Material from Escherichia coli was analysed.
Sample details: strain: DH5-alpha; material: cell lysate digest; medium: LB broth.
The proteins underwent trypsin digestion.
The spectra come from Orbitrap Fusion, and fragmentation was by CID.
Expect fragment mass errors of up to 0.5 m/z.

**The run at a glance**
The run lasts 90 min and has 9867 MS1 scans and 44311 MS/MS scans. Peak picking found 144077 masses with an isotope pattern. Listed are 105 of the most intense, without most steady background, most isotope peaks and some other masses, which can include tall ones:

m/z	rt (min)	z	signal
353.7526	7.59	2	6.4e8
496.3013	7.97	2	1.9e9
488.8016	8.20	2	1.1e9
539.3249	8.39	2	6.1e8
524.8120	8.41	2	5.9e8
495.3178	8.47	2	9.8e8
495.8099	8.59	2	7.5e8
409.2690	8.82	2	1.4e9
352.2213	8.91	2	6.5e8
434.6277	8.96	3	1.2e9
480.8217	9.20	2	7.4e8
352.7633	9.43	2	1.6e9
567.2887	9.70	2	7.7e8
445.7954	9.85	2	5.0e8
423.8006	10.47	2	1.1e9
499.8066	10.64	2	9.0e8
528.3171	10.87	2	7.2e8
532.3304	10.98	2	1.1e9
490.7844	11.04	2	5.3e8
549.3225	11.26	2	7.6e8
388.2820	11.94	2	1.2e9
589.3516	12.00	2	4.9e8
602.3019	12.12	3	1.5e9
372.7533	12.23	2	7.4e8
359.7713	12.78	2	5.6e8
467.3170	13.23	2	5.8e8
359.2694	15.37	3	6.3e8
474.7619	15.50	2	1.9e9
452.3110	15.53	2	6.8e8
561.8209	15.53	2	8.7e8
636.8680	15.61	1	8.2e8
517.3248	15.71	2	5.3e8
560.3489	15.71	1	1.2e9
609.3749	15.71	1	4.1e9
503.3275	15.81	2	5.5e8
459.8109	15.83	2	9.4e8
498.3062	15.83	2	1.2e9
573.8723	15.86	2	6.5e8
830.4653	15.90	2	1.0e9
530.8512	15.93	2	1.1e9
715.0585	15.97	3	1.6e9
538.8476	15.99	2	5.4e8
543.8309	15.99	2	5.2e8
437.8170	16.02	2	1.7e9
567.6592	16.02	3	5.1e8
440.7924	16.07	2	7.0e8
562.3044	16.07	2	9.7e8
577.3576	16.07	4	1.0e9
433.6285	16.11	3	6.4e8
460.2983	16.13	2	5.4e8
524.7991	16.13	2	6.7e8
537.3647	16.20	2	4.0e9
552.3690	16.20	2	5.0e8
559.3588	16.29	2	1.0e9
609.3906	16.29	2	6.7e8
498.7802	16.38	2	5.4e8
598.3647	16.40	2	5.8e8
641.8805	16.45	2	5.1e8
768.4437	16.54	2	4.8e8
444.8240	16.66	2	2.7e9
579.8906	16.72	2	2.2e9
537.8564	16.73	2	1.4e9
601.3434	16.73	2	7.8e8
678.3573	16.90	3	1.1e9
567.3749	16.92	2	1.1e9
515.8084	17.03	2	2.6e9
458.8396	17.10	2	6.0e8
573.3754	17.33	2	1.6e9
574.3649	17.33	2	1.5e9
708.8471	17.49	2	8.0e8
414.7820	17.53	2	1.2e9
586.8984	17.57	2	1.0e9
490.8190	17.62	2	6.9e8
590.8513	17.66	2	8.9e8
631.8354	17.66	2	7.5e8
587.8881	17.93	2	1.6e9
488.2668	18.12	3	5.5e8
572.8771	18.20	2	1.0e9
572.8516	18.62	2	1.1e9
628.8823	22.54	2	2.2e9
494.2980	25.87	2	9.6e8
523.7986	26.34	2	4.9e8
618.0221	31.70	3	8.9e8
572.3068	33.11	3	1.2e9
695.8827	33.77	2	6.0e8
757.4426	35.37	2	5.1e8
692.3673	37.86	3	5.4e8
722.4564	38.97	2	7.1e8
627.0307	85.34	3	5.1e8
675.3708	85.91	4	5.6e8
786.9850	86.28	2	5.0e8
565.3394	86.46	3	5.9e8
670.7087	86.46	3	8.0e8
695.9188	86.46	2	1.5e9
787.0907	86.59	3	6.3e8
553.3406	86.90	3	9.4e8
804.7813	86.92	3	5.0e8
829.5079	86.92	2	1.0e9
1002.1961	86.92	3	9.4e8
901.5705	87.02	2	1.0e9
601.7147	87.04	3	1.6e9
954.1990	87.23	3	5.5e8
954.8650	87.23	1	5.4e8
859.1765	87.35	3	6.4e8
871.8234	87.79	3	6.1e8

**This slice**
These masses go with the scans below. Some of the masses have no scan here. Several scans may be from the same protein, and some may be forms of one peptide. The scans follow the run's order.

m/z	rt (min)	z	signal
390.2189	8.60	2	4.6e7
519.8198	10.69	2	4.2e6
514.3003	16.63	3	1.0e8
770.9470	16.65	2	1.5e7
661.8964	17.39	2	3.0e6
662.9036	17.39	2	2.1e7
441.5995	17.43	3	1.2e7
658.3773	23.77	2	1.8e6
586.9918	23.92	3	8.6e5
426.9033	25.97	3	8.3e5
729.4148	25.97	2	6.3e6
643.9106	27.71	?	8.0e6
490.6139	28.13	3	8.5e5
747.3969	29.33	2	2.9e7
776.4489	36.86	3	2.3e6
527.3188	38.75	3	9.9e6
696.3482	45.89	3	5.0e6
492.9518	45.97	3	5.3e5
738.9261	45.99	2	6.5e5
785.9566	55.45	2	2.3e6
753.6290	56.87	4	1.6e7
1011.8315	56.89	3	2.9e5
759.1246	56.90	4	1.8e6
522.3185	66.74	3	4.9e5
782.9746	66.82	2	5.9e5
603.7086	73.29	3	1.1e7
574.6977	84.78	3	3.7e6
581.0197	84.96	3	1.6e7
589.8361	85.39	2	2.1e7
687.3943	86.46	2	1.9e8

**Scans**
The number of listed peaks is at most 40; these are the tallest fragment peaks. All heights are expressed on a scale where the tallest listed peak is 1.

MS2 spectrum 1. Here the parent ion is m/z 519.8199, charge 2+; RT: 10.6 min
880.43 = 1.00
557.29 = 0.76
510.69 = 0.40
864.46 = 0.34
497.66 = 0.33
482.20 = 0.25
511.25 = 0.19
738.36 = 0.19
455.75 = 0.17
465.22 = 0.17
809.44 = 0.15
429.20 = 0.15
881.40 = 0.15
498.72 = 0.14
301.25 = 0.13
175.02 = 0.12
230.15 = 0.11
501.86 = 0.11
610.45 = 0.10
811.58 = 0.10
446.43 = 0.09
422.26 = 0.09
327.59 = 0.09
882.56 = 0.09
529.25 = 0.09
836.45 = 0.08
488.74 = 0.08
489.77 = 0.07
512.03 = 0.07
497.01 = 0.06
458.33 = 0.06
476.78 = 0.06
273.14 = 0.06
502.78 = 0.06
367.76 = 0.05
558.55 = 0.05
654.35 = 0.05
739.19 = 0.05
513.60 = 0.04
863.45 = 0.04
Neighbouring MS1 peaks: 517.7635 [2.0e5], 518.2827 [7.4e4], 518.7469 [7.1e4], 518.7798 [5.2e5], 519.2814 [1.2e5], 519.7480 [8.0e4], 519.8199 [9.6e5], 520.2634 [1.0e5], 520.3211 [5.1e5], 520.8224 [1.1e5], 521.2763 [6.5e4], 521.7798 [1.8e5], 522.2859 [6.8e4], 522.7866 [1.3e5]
Peak assignments:
557.29: b3
510.69: p-H2O++
864.46: b6
482.20: y4
738.36: y6
465.22: y4-NH3
429.20: b2
301.25: b1
175.02: y1
610.45: y5
529.25: a3
836.45: a6
273.14: a1
654.35: b4
739.19: y6 13C
Potential peptides:
#1 [+229.1629]-AQQPPIR, probability 0.99

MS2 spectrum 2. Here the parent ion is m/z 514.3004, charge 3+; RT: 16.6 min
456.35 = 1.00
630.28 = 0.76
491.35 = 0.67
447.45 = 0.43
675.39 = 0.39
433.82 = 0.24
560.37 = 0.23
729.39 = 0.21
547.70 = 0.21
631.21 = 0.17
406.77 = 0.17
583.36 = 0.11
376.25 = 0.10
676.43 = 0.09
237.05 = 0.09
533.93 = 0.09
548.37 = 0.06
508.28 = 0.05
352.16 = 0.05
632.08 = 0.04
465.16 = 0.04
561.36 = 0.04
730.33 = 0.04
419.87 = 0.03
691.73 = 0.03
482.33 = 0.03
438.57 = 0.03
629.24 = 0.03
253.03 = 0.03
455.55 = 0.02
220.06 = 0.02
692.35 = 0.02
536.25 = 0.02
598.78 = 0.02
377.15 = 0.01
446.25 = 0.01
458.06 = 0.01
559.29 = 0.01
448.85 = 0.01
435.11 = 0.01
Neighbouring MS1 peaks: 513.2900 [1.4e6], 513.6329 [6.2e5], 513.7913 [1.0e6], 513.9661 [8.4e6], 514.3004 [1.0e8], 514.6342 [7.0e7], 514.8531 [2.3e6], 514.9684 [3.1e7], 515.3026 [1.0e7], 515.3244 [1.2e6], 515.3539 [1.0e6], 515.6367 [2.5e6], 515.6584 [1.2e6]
Peak assignments:
456.35: y6++
630.28: b4
491.35: b7++
447.45: y2 or y6-H2O++
675.39: y4
433.82: b6++
560.37: y3
729.39: b5
547.70: b8++
631.21: b4 13C
406.77: y5++
583.36: b9++
376.25: y1
676.43: y4 13C
508.28: p-H2O+++
561.36: y3 13C
730.33: b5 13C
482.33: b7-H2O++
377.15: y1 13C
Potential peptides:
#1 [+229.1629]-DVADVHDIAK[+229.1629], probability 0.99

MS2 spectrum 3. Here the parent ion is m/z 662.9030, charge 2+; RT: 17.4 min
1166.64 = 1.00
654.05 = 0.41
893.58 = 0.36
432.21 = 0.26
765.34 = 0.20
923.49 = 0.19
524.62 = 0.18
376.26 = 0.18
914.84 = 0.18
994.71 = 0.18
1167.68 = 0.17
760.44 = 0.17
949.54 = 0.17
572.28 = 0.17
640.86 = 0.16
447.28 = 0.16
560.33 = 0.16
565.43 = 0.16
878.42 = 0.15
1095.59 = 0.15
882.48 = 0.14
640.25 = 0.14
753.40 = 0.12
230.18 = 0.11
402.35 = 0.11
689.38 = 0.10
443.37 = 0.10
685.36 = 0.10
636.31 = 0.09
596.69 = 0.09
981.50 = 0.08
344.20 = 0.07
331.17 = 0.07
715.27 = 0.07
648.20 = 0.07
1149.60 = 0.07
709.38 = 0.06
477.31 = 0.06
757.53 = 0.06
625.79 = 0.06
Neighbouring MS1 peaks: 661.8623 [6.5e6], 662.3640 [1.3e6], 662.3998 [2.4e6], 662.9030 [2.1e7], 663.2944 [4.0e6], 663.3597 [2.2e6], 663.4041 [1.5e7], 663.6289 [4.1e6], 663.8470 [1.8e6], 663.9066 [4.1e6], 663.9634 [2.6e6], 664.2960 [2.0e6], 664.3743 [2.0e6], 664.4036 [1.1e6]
Peak assignments:
654.05: p-H2O++
765.34: b5
923.49: y6
376.26: y1
760.44: y5
949.54: b7
447.28: y2
560.33: y3
565.43: b3
878.42: b6
402.35: b2
689.38: y4
636.31: b4
331.17: b1
Potential peptides:
#1 [+229.1629]-TAYAELAK[+229.1629], probability 0.99

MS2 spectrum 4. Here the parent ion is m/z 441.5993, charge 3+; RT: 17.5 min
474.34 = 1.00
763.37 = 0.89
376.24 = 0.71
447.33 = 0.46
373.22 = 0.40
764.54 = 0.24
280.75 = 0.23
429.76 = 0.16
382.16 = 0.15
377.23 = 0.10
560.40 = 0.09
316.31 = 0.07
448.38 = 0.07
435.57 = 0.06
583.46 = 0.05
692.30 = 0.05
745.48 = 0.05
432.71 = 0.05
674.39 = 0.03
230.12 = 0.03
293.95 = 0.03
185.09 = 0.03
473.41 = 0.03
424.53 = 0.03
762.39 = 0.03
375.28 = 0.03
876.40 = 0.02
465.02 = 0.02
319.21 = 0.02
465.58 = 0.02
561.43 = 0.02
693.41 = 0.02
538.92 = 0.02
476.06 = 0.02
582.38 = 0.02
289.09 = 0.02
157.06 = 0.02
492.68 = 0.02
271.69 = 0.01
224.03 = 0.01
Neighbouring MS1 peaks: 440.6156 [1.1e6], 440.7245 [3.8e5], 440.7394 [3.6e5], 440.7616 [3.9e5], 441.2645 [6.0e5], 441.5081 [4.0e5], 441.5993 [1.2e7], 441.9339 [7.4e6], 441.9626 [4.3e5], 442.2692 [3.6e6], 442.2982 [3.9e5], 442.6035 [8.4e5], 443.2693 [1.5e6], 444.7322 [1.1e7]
Peak assignments:
474.34: b7++
763.37: b5
376.24: y1
447.33: y2
373.22: b5-H2O++
764.54: b5 13C
280.75: y3++
429.76: b6-H2O++
382.16: b5++
377.23: y1 13C
560.40: y3
316.31: y4++
448.38: y2 13C
692.30: b4
674.39: b4-H2O
876.40: b6
561.43: y3 13C
693.41: b4 13C
Potential peptides:
#1 [+229.1629]-DYPSALAK[+229.1629], probability 0.95

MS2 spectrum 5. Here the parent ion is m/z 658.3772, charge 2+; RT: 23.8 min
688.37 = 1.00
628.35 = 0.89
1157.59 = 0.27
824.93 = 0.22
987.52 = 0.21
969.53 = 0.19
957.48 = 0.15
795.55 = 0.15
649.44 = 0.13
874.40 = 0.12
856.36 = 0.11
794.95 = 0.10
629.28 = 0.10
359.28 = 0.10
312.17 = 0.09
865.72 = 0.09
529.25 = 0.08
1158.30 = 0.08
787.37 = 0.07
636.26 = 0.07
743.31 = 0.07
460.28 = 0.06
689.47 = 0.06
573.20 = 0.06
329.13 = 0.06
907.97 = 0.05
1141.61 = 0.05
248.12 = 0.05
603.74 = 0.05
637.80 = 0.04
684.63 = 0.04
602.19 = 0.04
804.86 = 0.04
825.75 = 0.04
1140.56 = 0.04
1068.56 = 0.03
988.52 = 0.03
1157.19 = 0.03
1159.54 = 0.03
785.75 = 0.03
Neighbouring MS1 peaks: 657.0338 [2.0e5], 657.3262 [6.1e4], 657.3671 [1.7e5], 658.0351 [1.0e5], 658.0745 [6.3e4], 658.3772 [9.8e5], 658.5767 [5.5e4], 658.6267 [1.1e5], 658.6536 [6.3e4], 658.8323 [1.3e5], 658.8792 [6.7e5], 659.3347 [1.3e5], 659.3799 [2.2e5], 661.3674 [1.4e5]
Peak assignments:
688.37: b4
628.35: y6
987.52: b7
969.53: b7-H2O
957.48: y9
649.44: p-H2O++
874.40: b6
856.36: y8 or b6-H2O
629.28: y6 13C
359.28: b1
312.17: y3-NH3
529.25: y5
787.37: b5
743.31: y7
460.28: b2
689.47: b4 13C
573.20: b3
329.13: y3
1141.61: b9
988.52: b7 13C
Potential peptides:
#1 [+229.1629]-ETIDVSLPGR, probability 0.99

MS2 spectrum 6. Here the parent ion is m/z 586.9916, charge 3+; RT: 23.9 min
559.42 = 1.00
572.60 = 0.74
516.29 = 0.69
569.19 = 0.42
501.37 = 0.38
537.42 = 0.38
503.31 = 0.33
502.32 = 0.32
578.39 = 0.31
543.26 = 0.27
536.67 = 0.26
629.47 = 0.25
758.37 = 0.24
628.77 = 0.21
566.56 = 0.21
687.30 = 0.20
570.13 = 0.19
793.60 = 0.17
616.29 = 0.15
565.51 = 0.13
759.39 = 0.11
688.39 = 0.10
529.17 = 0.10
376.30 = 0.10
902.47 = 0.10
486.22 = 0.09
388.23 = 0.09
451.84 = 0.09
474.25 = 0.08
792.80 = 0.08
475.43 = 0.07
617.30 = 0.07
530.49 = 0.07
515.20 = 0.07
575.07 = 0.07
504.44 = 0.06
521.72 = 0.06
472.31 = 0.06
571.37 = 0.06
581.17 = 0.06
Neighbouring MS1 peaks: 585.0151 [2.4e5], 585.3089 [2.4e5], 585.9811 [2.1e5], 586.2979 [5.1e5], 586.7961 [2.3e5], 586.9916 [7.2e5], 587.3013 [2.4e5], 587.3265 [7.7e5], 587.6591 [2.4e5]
Peak assignments:
572.60: b10++
501.37: b3 or b8++
503.31: y4
536.67: b9++
629.47: b4
758.37: y7
628.77: b11++
687.30: y6
616.29: y5
759.39: y7 13C
688.39: y6 13C
902.47: b7
486.22: y4-NH3
388.23: y3
451.84: b7++
617.30: y5 13C
530.49: y10++
504.44: y4 13C
581.17: p-H2O+++
Potential peptides:
#1 [+229.1629]-AISQASDVAALDNVR, probability 0.99

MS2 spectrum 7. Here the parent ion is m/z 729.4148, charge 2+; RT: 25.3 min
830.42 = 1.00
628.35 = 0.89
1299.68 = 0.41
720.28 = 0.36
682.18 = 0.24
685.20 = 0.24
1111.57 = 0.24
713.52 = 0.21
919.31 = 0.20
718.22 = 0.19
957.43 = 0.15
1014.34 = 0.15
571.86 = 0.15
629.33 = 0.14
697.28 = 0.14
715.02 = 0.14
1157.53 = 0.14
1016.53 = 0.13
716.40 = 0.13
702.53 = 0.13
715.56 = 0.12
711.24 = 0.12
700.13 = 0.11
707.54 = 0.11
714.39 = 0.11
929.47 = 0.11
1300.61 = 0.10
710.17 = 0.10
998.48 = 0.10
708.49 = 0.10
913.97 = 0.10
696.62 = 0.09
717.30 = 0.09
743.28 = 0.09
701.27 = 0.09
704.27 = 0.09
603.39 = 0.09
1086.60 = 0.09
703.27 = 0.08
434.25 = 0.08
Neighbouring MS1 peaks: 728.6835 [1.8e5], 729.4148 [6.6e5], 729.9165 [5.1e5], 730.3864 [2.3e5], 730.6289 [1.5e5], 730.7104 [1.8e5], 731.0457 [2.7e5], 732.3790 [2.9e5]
Against scan 5, this peptide measures about 142.08 Da heavier. Shared peaks include that scan's y6, y7 and y9. Shifted by that mass: scan 5's b3 to 715.56 (b5 here), b4 to 830.42 (b6 here), b5 to 929.47 (b7 here), b6 to 1016.53 (b8 here).
Peak assignments:
830.42: b6
628.35: y6
720.28: p-H2O++
1111.57: b9-H2O
957.43: y9
629.33: y6 13C
697.28: b5-H2O
1157.53: y11
1016.53: b8
715.56: b5
929.47: b7
998.48: b8-H2O
743.28: y7
1086.60: y10
Potential peptides:
#1 [+229.1629]-AAETIDVSLPGR, probability 0.99

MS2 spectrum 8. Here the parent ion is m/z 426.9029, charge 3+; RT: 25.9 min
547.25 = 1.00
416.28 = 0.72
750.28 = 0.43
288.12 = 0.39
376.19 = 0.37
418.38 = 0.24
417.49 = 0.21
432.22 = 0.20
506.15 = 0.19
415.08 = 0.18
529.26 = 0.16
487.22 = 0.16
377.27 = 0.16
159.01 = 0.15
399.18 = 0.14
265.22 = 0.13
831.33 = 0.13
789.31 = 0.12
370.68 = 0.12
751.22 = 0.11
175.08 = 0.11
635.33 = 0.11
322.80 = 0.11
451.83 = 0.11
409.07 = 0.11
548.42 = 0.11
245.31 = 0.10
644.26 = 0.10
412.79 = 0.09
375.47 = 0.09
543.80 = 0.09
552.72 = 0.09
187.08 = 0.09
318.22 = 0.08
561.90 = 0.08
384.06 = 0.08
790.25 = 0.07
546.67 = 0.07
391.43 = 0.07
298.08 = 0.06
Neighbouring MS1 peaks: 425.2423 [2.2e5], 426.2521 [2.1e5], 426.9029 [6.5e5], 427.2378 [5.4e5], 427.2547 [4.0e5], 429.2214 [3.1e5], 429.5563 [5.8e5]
Peak assignments:
416.28: y3
750.28: b4
288.12: y2
432.22: b5++
506.15: b2
529.26: y4
487.22: b6-H2O++
399.18: y3-NH3
265.22: y4++
751.22: b4 13C
175.08: y1
635.33: b3
322.80: y5++
451.83: y7++
644.26: y5
543.80: b7-H2O++
552.72: b7++
Potential peptides:
#1 [+229.1629]-FEEDLQIR, probability 0.99

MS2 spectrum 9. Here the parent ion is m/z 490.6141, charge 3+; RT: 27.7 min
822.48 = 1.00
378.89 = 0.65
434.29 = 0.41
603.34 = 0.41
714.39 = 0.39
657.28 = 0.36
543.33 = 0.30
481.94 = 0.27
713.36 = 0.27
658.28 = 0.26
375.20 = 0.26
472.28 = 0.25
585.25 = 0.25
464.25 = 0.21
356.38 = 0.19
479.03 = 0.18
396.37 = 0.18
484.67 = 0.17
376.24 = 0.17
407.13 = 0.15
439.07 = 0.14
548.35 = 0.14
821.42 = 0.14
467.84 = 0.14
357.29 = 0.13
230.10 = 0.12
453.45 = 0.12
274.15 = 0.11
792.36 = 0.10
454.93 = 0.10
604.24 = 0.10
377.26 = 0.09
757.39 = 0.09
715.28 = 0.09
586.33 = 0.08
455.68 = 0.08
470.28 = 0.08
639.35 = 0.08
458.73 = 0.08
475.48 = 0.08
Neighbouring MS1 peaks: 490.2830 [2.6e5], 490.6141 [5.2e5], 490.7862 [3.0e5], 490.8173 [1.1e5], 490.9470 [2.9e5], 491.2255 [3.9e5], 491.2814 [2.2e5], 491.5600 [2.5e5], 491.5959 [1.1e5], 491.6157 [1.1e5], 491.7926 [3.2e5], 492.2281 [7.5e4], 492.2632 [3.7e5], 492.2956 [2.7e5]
Peak assignments: none made
Potential peptides: no confident match

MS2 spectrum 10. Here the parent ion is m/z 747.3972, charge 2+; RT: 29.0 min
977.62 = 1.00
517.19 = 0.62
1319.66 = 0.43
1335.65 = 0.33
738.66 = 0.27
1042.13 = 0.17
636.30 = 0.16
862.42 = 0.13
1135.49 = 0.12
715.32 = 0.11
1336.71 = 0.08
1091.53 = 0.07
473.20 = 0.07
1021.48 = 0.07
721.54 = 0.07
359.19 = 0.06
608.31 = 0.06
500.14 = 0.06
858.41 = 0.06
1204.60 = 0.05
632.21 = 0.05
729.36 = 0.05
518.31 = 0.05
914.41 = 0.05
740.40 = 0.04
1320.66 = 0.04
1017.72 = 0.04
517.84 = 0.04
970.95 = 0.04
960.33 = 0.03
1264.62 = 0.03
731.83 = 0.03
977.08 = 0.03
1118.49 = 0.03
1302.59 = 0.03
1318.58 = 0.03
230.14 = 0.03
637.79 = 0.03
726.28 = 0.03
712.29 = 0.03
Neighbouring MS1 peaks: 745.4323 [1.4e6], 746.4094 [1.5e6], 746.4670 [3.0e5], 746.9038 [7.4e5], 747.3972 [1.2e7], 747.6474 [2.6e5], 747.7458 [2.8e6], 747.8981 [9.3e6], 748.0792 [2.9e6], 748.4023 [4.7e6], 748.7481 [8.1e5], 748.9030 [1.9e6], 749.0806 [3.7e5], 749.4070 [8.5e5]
Peak assignments:
977.62: b6
517.19: y4
1319.66: b9
738.66: p-H2O++
636.30: b3
862.42: b5
1135.49: y9
1091.53: b7
473.20: b2
1021.48: y8
359.19: b1
608.31: a3
500.14: y4-NH3
858.41: y7
1204.60: b8
632.21: y5
1320.66: b9 13C
1118.49: y9-NH3
1302.59: b9-NH3
Potential peptides:
#1 [+229.1629]-ENYLIDNLDR, probability 0.99

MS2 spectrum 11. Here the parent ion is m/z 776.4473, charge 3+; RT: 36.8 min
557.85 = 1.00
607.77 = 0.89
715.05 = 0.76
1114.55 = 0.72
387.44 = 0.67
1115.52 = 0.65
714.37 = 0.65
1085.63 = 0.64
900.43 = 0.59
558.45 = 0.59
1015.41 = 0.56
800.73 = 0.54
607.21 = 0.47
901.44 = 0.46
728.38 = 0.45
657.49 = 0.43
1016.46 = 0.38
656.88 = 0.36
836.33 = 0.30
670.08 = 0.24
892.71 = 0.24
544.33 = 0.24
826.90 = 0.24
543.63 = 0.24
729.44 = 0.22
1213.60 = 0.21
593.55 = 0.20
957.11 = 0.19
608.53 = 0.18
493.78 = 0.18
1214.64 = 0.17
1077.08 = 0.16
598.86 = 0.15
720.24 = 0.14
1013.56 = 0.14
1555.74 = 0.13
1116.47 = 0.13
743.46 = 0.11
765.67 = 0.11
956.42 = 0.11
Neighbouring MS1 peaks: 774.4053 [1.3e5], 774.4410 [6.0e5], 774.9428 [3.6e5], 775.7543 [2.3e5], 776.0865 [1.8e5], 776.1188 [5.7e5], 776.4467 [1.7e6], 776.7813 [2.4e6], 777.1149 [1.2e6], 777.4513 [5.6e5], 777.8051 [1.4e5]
Peak assignments:
557.85: y11++ or b6++
1114.55: y11 or b6
387.44: b3++
714.37: b9++
900.43: y9
1015.41: y10
800.73: b11++
607.21: y12++
728.38: y7
657.49: y6
1016.46: y10 13C
656.88: b8++
836.33: b12++
892.71: b13++
544.33: y5
729.44: y7 13C
1213.60: y12 or b7
493.78: b5++
1077.08: b17++
1013.56: b15++
956.42: b14++
Potential peptides:
#1 [+229.1629]-K[+229.1629]ADVNQVVDGDALQLAGR, probability 0.99

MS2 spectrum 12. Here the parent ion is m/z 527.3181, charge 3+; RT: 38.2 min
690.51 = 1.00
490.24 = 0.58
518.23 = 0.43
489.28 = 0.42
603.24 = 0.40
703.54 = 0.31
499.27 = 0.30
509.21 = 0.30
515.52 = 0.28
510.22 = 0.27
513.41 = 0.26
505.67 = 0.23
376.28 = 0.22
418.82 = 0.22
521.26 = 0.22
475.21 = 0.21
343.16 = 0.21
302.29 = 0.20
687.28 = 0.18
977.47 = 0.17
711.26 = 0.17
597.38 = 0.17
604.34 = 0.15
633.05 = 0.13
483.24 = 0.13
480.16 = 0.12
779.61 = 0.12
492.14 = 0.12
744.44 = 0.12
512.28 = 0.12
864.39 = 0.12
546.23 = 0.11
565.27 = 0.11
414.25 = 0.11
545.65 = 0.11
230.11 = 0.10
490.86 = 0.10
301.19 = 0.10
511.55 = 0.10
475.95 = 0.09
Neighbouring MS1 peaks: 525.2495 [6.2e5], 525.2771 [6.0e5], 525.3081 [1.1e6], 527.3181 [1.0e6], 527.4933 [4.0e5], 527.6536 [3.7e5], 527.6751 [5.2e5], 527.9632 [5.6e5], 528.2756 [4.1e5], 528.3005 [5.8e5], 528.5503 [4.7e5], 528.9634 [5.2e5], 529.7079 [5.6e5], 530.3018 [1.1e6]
Peak assignments:
690.51: y10++
490.24: y2
489.28: b9++
603.24: y3
376.28: y1
521.26: p-H2O+++
302.29: y3++
977.47: b9
597.38: y8++
604.34: y3 13C
633.05: y9++
864.39: b8
546.23: b10++
Potential peptides:
#1 SIDALQHVLINK[+229.1629], probability 0.99

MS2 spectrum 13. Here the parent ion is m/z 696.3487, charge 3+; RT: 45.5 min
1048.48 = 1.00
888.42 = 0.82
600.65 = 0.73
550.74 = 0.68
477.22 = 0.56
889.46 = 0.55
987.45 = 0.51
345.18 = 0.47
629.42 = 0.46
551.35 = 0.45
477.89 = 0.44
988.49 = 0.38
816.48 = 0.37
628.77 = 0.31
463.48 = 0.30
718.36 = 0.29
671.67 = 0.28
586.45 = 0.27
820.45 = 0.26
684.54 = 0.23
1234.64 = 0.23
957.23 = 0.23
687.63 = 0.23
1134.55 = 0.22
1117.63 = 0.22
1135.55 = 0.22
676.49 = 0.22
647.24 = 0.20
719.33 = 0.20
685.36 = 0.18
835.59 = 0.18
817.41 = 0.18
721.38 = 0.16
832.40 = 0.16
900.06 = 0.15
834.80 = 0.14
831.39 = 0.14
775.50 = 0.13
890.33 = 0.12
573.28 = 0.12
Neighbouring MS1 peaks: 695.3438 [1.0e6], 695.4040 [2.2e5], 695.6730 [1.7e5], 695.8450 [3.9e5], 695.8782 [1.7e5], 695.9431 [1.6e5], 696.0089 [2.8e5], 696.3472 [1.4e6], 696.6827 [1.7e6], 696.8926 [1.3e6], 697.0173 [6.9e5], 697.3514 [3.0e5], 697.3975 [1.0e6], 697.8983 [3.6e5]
Peak assignments:
888.42: y8
600.65: b9++
550.74: b8++
477.22: b7++
889.46: y8 13C
987.45: y9
988.49: y9 13C
816.48: b6
628.77: b10++
718.36: y6
586.45: b4
957.23: b16++
1134.55: y10
676.49: b11-H2O++
647.24: y5
817.41: b6 13C
834.80: b14++
831.39: y7
Potential peptides:
#1 [+229.1629]-GLADDDHFVGLAIDEDR, probability 0.99

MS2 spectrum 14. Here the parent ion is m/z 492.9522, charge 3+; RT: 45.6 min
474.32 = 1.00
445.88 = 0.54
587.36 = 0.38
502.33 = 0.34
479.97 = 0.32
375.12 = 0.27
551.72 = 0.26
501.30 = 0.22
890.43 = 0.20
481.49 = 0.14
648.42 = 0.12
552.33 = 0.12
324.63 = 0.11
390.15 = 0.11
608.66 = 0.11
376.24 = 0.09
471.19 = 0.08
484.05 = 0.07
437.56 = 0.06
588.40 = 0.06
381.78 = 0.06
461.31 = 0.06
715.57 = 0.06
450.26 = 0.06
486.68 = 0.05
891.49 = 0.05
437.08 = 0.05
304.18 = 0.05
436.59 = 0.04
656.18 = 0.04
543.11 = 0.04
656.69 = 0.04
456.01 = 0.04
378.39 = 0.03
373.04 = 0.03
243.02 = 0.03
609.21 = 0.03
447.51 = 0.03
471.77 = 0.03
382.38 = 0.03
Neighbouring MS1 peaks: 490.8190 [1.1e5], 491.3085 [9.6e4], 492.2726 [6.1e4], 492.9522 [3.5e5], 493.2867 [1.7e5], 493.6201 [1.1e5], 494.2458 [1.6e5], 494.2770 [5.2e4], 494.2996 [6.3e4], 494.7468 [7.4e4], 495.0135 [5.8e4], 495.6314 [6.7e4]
Peak assignments:
474.32: y4
445.88: b6++
587.36: y5 or b9++
502.33: b7++
479.97: y8-H2O++
375.12: y3
551.72: b8++
501.30: b3
890.43: b6
648.42: b4
324.63: b4++
376.24: y3 13C
381.78: b5++
715.57: y6
891.49: b6 13C
304.18: y2
Potential peptides:
#1 [+229.1629]-SALFNQIVAER, probability 0.99

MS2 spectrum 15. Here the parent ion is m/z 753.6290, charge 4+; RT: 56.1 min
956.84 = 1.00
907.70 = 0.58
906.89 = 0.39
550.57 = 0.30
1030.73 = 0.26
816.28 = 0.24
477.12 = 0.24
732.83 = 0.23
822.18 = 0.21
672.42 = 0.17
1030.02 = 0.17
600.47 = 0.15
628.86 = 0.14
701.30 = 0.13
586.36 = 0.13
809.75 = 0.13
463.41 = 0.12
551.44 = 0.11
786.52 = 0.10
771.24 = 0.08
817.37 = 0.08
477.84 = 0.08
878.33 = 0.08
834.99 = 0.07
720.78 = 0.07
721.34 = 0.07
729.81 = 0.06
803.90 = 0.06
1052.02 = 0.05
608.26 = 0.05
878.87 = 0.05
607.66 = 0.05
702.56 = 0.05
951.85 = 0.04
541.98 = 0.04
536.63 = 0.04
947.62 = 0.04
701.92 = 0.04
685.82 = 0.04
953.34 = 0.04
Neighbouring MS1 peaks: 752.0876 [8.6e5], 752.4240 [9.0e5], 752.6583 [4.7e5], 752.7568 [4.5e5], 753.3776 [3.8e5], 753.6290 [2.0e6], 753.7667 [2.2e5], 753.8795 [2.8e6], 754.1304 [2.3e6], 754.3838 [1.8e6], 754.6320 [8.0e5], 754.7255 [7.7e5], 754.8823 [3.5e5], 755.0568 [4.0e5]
Against scan 13, the neutral mass is about 924.46 Da heavier. Recurring here: scan 13's b4, b6, b7++, b9++, b10++ and b14++.
Peak assignments:
956.84: b16++ or y17++
906.89: y16++
550.57: b8++ or y9++
816.28: b6
477.12: b7++
732.83: y19+++
822.18: y14++
672.42: y11++
1030.02: y18++
600.47: b9++
628.86: b10++
701.30: b5
586.36: b4
786.52: y13++
771.24: y20+++
817.37: b6 13C
878.33: y15++
834.99: b14++
729.81: y12++
953.34: b7
Potential peptides:
#1 [+229.1629]-GLADDDHFVGLAIDEDRQPELTAER, probability 0.99

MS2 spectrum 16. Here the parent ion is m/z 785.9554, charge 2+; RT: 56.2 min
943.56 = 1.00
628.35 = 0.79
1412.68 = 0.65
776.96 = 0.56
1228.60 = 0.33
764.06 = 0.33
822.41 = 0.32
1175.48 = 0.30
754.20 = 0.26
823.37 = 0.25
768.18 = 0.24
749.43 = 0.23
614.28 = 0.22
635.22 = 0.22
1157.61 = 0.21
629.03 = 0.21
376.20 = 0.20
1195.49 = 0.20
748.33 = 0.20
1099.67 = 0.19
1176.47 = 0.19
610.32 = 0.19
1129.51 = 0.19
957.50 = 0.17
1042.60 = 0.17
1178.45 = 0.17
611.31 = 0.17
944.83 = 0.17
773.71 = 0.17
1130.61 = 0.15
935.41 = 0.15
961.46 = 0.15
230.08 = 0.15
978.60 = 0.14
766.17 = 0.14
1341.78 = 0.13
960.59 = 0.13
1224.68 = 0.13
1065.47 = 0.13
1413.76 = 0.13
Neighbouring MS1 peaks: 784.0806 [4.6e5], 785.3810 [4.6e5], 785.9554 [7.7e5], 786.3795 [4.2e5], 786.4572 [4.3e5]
Against scan 7, this peptide measures about 113.08 Da heavier. The peaks in common include that scan's y6, y9 and y11. Shifted by that mass: scan 7's b6 to 943.56 (b7 here), b7 to 1042.60 (b8 here), b8 to 1129.51 (b9 here).
Peak assignments:
943.56: b7
628.35: y6
776.96: p-H2O++
1228.60: y12
614.28: b4
1157.61: y11
610.32: y6-H2O
1129.51: b9
957.50: y9
1042.60: b8
1130.61: b9 13C
1224.68: b10-H2O
Potential peptides:
#1 [+229.1629]-LAAETIDVSLPGR, probability 0.99

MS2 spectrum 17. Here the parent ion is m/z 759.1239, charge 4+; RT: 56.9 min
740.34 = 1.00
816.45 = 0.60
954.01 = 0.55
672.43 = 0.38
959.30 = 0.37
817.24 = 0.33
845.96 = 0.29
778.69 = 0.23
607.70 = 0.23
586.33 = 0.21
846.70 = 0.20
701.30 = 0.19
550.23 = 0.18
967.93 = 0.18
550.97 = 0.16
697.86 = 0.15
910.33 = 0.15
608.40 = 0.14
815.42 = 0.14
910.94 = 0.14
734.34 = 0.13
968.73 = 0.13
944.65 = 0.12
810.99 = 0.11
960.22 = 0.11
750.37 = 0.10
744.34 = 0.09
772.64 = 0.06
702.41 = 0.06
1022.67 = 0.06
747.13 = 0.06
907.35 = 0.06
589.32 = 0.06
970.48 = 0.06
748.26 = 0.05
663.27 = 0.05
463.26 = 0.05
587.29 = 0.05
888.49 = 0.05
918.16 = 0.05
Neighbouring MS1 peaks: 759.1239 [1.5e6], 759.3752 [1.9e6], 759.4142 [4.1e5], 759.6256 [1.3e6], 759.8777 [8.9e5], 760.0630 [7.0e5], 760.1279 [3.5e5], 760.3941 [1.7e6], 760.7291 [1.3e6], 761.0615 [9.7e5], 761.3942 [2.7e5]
Relative to scan 15, the neutral mass is about 21.98 Da heavier. Recurring here: scan 15's b4, b6 and y11++. Shifted by that mass, divided by the ion's charge: that scan's b14++ to 845.96, y16++ to 918.16, y20+++ to 778.69.
Peak assignments:
740.34: y19+++ or b18+++
816.45: b6
954.01: b24+++
672.43: y11++
845.96: b14++
778.69: y20+++
586.33: b4
701.30: b5 or y6-NH3
967.93: b16++ or y17++
550.97: b8++
697.86: b17+++
910.33: b15++
815.42: y7
589.32: y5
587.29: b4 13C
918.16: y16++
Potential peptides:
#1 [+229.1629]-GLADDDHFVGLAIDEDRQPELTAER plus a sodium ion in place of a proton (+21.982 Da), site not determined, probability 0.90

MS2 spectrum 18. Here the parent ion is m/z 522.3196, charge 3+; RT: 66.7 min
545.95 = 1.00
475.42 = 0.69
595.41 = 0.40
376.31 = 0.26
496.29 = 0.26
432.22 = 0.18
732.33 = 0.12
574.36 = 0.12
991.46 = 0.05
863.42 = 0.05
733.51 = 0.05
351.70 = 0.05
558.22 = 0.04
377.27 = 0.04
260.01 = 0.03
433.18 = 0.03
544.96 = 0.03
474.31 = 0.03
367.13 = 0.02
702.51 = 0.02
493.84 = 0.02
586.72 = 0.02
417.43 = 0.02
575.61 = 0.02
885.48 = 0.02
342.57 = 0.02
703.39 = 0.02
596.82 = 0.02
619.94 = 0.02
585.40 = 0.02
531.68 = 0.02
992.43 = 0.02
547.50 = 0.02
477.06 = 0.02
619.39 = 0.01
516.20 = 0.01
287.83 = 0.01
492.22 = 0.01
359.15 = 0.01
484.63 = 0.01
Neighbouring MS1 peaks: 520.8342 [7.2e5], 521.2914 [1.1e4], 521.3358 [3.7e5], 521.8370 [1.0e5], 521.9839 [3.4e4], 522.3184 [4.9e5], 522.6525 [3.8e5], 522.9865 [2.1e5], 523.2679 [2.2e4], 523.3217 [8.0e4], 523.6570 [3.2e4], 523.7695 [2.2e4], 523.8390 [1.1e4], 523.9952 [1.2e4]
Peak assignments:
545.95: b8++
475.42: y2
595.41: b9++
376.31: y1
496.29: b7++
432.22: b6++
732.33: b5
574.36: y3
991.46: b7
863.42: b6
733.51: b5 13C
351.70: y4++
377.27: y1 13C
367.13: b5++
702.51: y4
417.43: y5++
992.43: b7 13C
Potential peptides:
#1 [+229.1629]-ANIGFMQVVK[+229.1629], probability 0.99

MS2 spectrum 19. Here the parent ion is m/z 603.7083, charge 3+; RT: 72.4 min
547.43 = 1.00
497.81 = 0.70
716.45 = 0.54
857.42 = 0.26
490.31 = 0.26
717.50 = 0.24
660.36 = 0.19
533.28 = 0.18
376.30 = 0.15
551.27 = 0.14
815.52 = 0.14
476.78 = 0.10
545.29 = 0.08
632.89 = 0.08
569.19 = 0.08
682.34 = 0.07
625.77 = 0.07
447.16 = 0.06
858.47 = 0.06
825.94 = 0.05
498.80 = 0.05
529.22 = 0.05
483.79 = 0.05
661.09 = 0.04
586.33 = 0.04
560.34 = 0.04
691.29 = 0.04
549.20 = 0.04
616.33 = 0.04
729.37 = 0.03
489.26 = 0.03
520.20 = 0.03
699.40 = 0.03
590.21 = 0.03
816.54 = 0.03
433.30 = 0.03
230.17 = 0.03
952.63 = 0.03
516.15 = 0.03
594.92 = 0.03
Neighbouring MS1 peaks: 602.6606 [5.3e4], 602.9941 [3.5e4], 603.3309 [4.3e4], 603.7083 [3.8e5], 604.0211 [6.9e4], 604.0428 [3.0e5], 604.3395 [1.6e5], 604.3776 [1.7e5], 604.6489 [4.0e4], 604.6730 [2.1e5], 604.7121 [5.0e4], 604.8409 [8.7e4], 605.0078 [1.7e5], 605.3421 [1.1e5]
Relative to scan 12, this peptide measures about 229.17 Da heavier. The peaks in common include scan 12's y1, y2 and y9++. Shifted by that mass, divided by the ion's charge: scan 12's b10++ to 660.36.
Peak assignments:
547.43: b8++
497.81: b7++
716.45: y4
857.42: b6
490.31: y2
660.36: b10++
376.30: y1
815.52: y5
476.78: y6++
545.29: b3
632.89: y9++
858.47: b6 13C
586.33: y3-NH3
616.33: b4
729.37: b5
699.40: y4-NH3
816.54: y5 13C
952.63: y6
594.92: b9-H2O++
Potential peptides:
#1 [+229.1629]-SIDALQHVLINK[+229.1629], probability 0.99

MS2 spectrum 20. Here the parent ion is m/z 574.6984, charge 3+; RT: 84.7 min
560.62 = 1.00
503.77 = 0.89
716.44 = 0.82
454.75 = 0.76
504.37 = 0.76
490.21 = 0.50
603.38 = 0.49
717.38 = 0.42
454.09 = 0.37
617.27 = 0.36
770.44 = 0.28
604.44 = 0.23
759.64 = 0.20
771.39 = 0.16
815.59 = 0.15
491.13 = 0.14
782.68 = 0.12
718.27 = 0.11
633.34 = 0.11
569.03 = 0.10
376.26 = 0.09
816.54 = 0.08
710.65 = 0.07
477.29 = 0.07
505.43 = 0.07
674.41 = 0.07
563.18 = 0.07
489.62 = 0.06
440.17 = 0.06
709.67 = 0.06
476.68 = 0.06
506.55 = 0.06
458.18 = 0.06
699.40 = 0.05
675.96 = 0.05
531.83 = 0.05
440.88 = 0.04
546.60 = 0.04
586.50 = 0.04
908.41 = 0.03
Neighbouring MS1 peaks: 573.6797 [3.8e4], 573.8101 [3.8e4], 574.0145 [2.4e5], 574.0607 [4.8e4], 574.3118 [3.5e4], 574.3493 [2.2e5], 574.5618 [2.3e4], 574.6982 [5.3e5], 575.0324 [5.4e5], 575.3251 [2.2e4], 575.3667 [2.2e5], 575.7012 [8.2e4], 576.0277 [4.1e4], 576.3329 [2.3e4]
Against scan 19, this peptide measures about 87.03 Da lighter. Recurring here: that scan's y1, y2, y4, y5 and y9++. Shifted by that mass, divided by the ion's charge: scan 19's b3 to 458.18 (b2 here), b6 to 770.44 (b5 here), b7++ to 454.75 (b6++ here), b8++ to 503.77 (b7++ here), b10++ to 617.27 (b9++ here).
Peak assignments:
560.62: b8++
503.77: b7++
716.44: y4
454.75: b6++
490.21: y2
603.38: y3
717.38: y4 13C
617.27: b9++
770.44: b5
604.44: y3 13C
771.39: b5 13C
815.59: y5
491.13: y2 13C
633.34: y9++
569.03: p-H2O+++
376.26: y1
816.54: y5 13C
440.17: b2-H2O
458.18: b2
699.40: y4-NH3
Potential peptides:
#1 [+229.1629]-IDALQHVLINK[+229.1629], probability 0.99

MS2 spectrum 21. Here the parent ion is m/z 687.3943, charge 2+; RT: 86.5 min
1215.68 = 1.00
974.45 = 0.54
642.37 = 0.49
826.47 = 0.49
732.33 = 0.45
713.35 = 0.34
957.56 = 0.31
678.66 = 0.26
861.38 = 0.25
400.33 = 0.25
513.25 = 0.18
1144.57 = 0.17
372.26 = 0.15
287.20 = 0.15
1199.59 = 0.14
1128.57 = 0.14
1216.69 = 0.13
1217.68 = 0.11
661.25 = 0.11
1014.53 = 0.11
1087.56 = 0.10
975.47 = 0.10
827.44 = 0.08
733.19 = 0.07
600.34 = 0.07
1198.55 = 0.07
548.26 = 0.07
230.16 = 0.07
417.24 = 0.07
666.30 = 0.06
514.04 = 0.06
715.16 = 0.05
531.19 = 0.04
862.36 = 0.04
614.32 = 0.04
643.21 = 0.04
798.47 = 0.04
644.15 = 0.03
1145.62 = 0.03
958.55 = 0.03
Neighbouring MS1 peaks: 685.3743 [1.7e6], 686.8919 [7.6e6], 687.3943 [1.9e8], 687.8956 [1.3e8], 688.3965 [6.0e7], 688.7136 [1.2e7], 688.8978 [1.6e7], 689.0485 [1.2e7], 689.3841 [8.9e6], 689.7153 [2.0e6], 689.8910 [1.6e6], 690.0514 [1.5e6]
Peak assignments:
974.45: y9
642.37: b4
826.47: b6
732.33: y7
713.35: b5
957.56: b7
678.66: p-H2O++
861.38: y8
400.33: b2
513.25: b3
372.26: a2
287.20: b1
1199.59: b10
1128.57: b9
661.25: y6
1014.53: b8
1087.56: y10
975.47: y9 13C
827.44: b6 13C
733.19: y7 13C
548.26: y5
417.24: y4
531.19: y5-NH3
862.36: y8 13C
614.32: a4
643.21: b4 13C
798.47: a6
958.55: b7 13C
Potential peptides:
#1 [+229.1629]-GILEALMGNAR, probability 0.99

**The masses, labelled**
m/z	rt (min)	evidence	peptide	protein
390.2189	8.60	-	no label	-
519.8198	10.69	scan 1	[+229.1629]-AQQPPIR	pheS
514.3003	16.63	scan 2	[+229.1629]-DVADVHDIAK[+229.1629]	fldA
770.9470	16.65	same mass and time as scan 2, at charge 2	[+229.1629]-DVADVHDIAK[+229.1629]	fldA
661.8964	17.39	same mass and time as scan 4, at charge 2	[+229.1629]-DYPSALAK[+229.1629]	asnC
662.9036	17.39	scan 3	[+229.1629]-TAYAELAK[+229.1629]	asnC
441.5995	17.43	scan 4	[+229.1629]-DYPSALAK[+229.1629]	asnC
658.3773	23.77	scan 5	[+229.1629]-ETIDVSLPGR	pheS
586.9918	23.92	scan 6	[+229.1629]-AISQASDVAALDNVR	pheS
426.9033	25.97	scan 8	[+229.1629]-FEEDLQIR	pheS
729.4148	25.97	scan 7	[+229.1629]-AAETIDVSLPGR	pheS
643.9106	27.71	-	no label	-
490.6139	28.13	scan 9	no label	-
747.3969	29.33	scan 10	[+229.1629]-ENYLIDNLDR	asnC
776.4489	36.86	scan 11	[+229.1629]-K[+229.1629]ADVNQVVDGDALQLAGR	truD
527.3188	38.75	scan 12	SIDALQHVLINK[+229.1629]	asnC
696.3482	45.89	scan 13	[+229.1629]-GLADDDHFVGLAIDEDR	fldA
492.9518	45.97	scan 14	[+229.1629]-SALFNQIVAER	truD
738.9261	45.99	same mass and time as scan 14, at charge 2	[+229.1629]-SALFNQIVAER	truD
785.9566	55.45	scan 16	[+229.1629]-LAAETIDVSLPGR	pheS
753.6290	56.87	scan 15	[+229.1629]-GLADDDHFVGLAIDEDRQPELTAER	fldA
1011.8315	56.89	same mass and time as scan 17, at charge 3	[+229.1629]-GLADDDHFVGLAIDEDRQPELTAER with a sodium ion in place of a proton (+21.982 Da) (unlocalised)	fldA
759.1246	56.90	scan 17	[+229.1629]-GLADDDHFVGLAIDEDRQPELTAER with a sodium ion in place of a proton (+21.982 Da); the site is not settled	fldA
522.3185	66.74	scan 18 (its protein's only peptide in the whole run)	[+229.1629]-ANIGFMQVVK[+229.1629]	dapF (rests on one peptide)
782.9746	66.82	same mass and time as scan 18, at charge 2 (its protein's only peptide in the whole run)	[+229.1629]-ANIGFMQVVK[+229.1629]	dapF (rests on one peptide)
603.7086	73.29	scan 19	[+229.1629]-SIDALQHVLINK[+229.1629]	asnC
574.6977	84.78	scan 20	[+229.1629]-IDALQHVLINK[+229.1629]	asnC
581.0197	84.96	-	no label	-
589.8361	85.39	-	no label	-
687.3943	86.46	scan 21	[+229.1629]-GILEALMGNAR	asnC

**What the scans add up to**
- Scans 1, 5, 6, 7, 8 and 16: 6 peptides of Phenylalanine--tRNA ligase alpha subunit (pheS, P67037). These scans cover residues 14-28, 87-99, 180-186 and 235-242 of its 327 residues.
- Scans 2, 13, 15 and 17: 3 peptides of Flavodoxin 1 (fldA, P61951). These scans cover residues 29-38 and 132-156 of its 176 residues.
- Scans 3, 4, 10, 12, 19, 20 and 21: 6 peptides of Regulatory protein AsnC (asnC, P0ACI8). These scans cover residues 2-30, 81-88 and 115-126 of its 152 residues.
- Scans 11 and 14: 2 peptides of tRNA pseudouridine synthase D (truD, Q57261). These scans cover residues 200-210 and 213-230 of its 349 residues.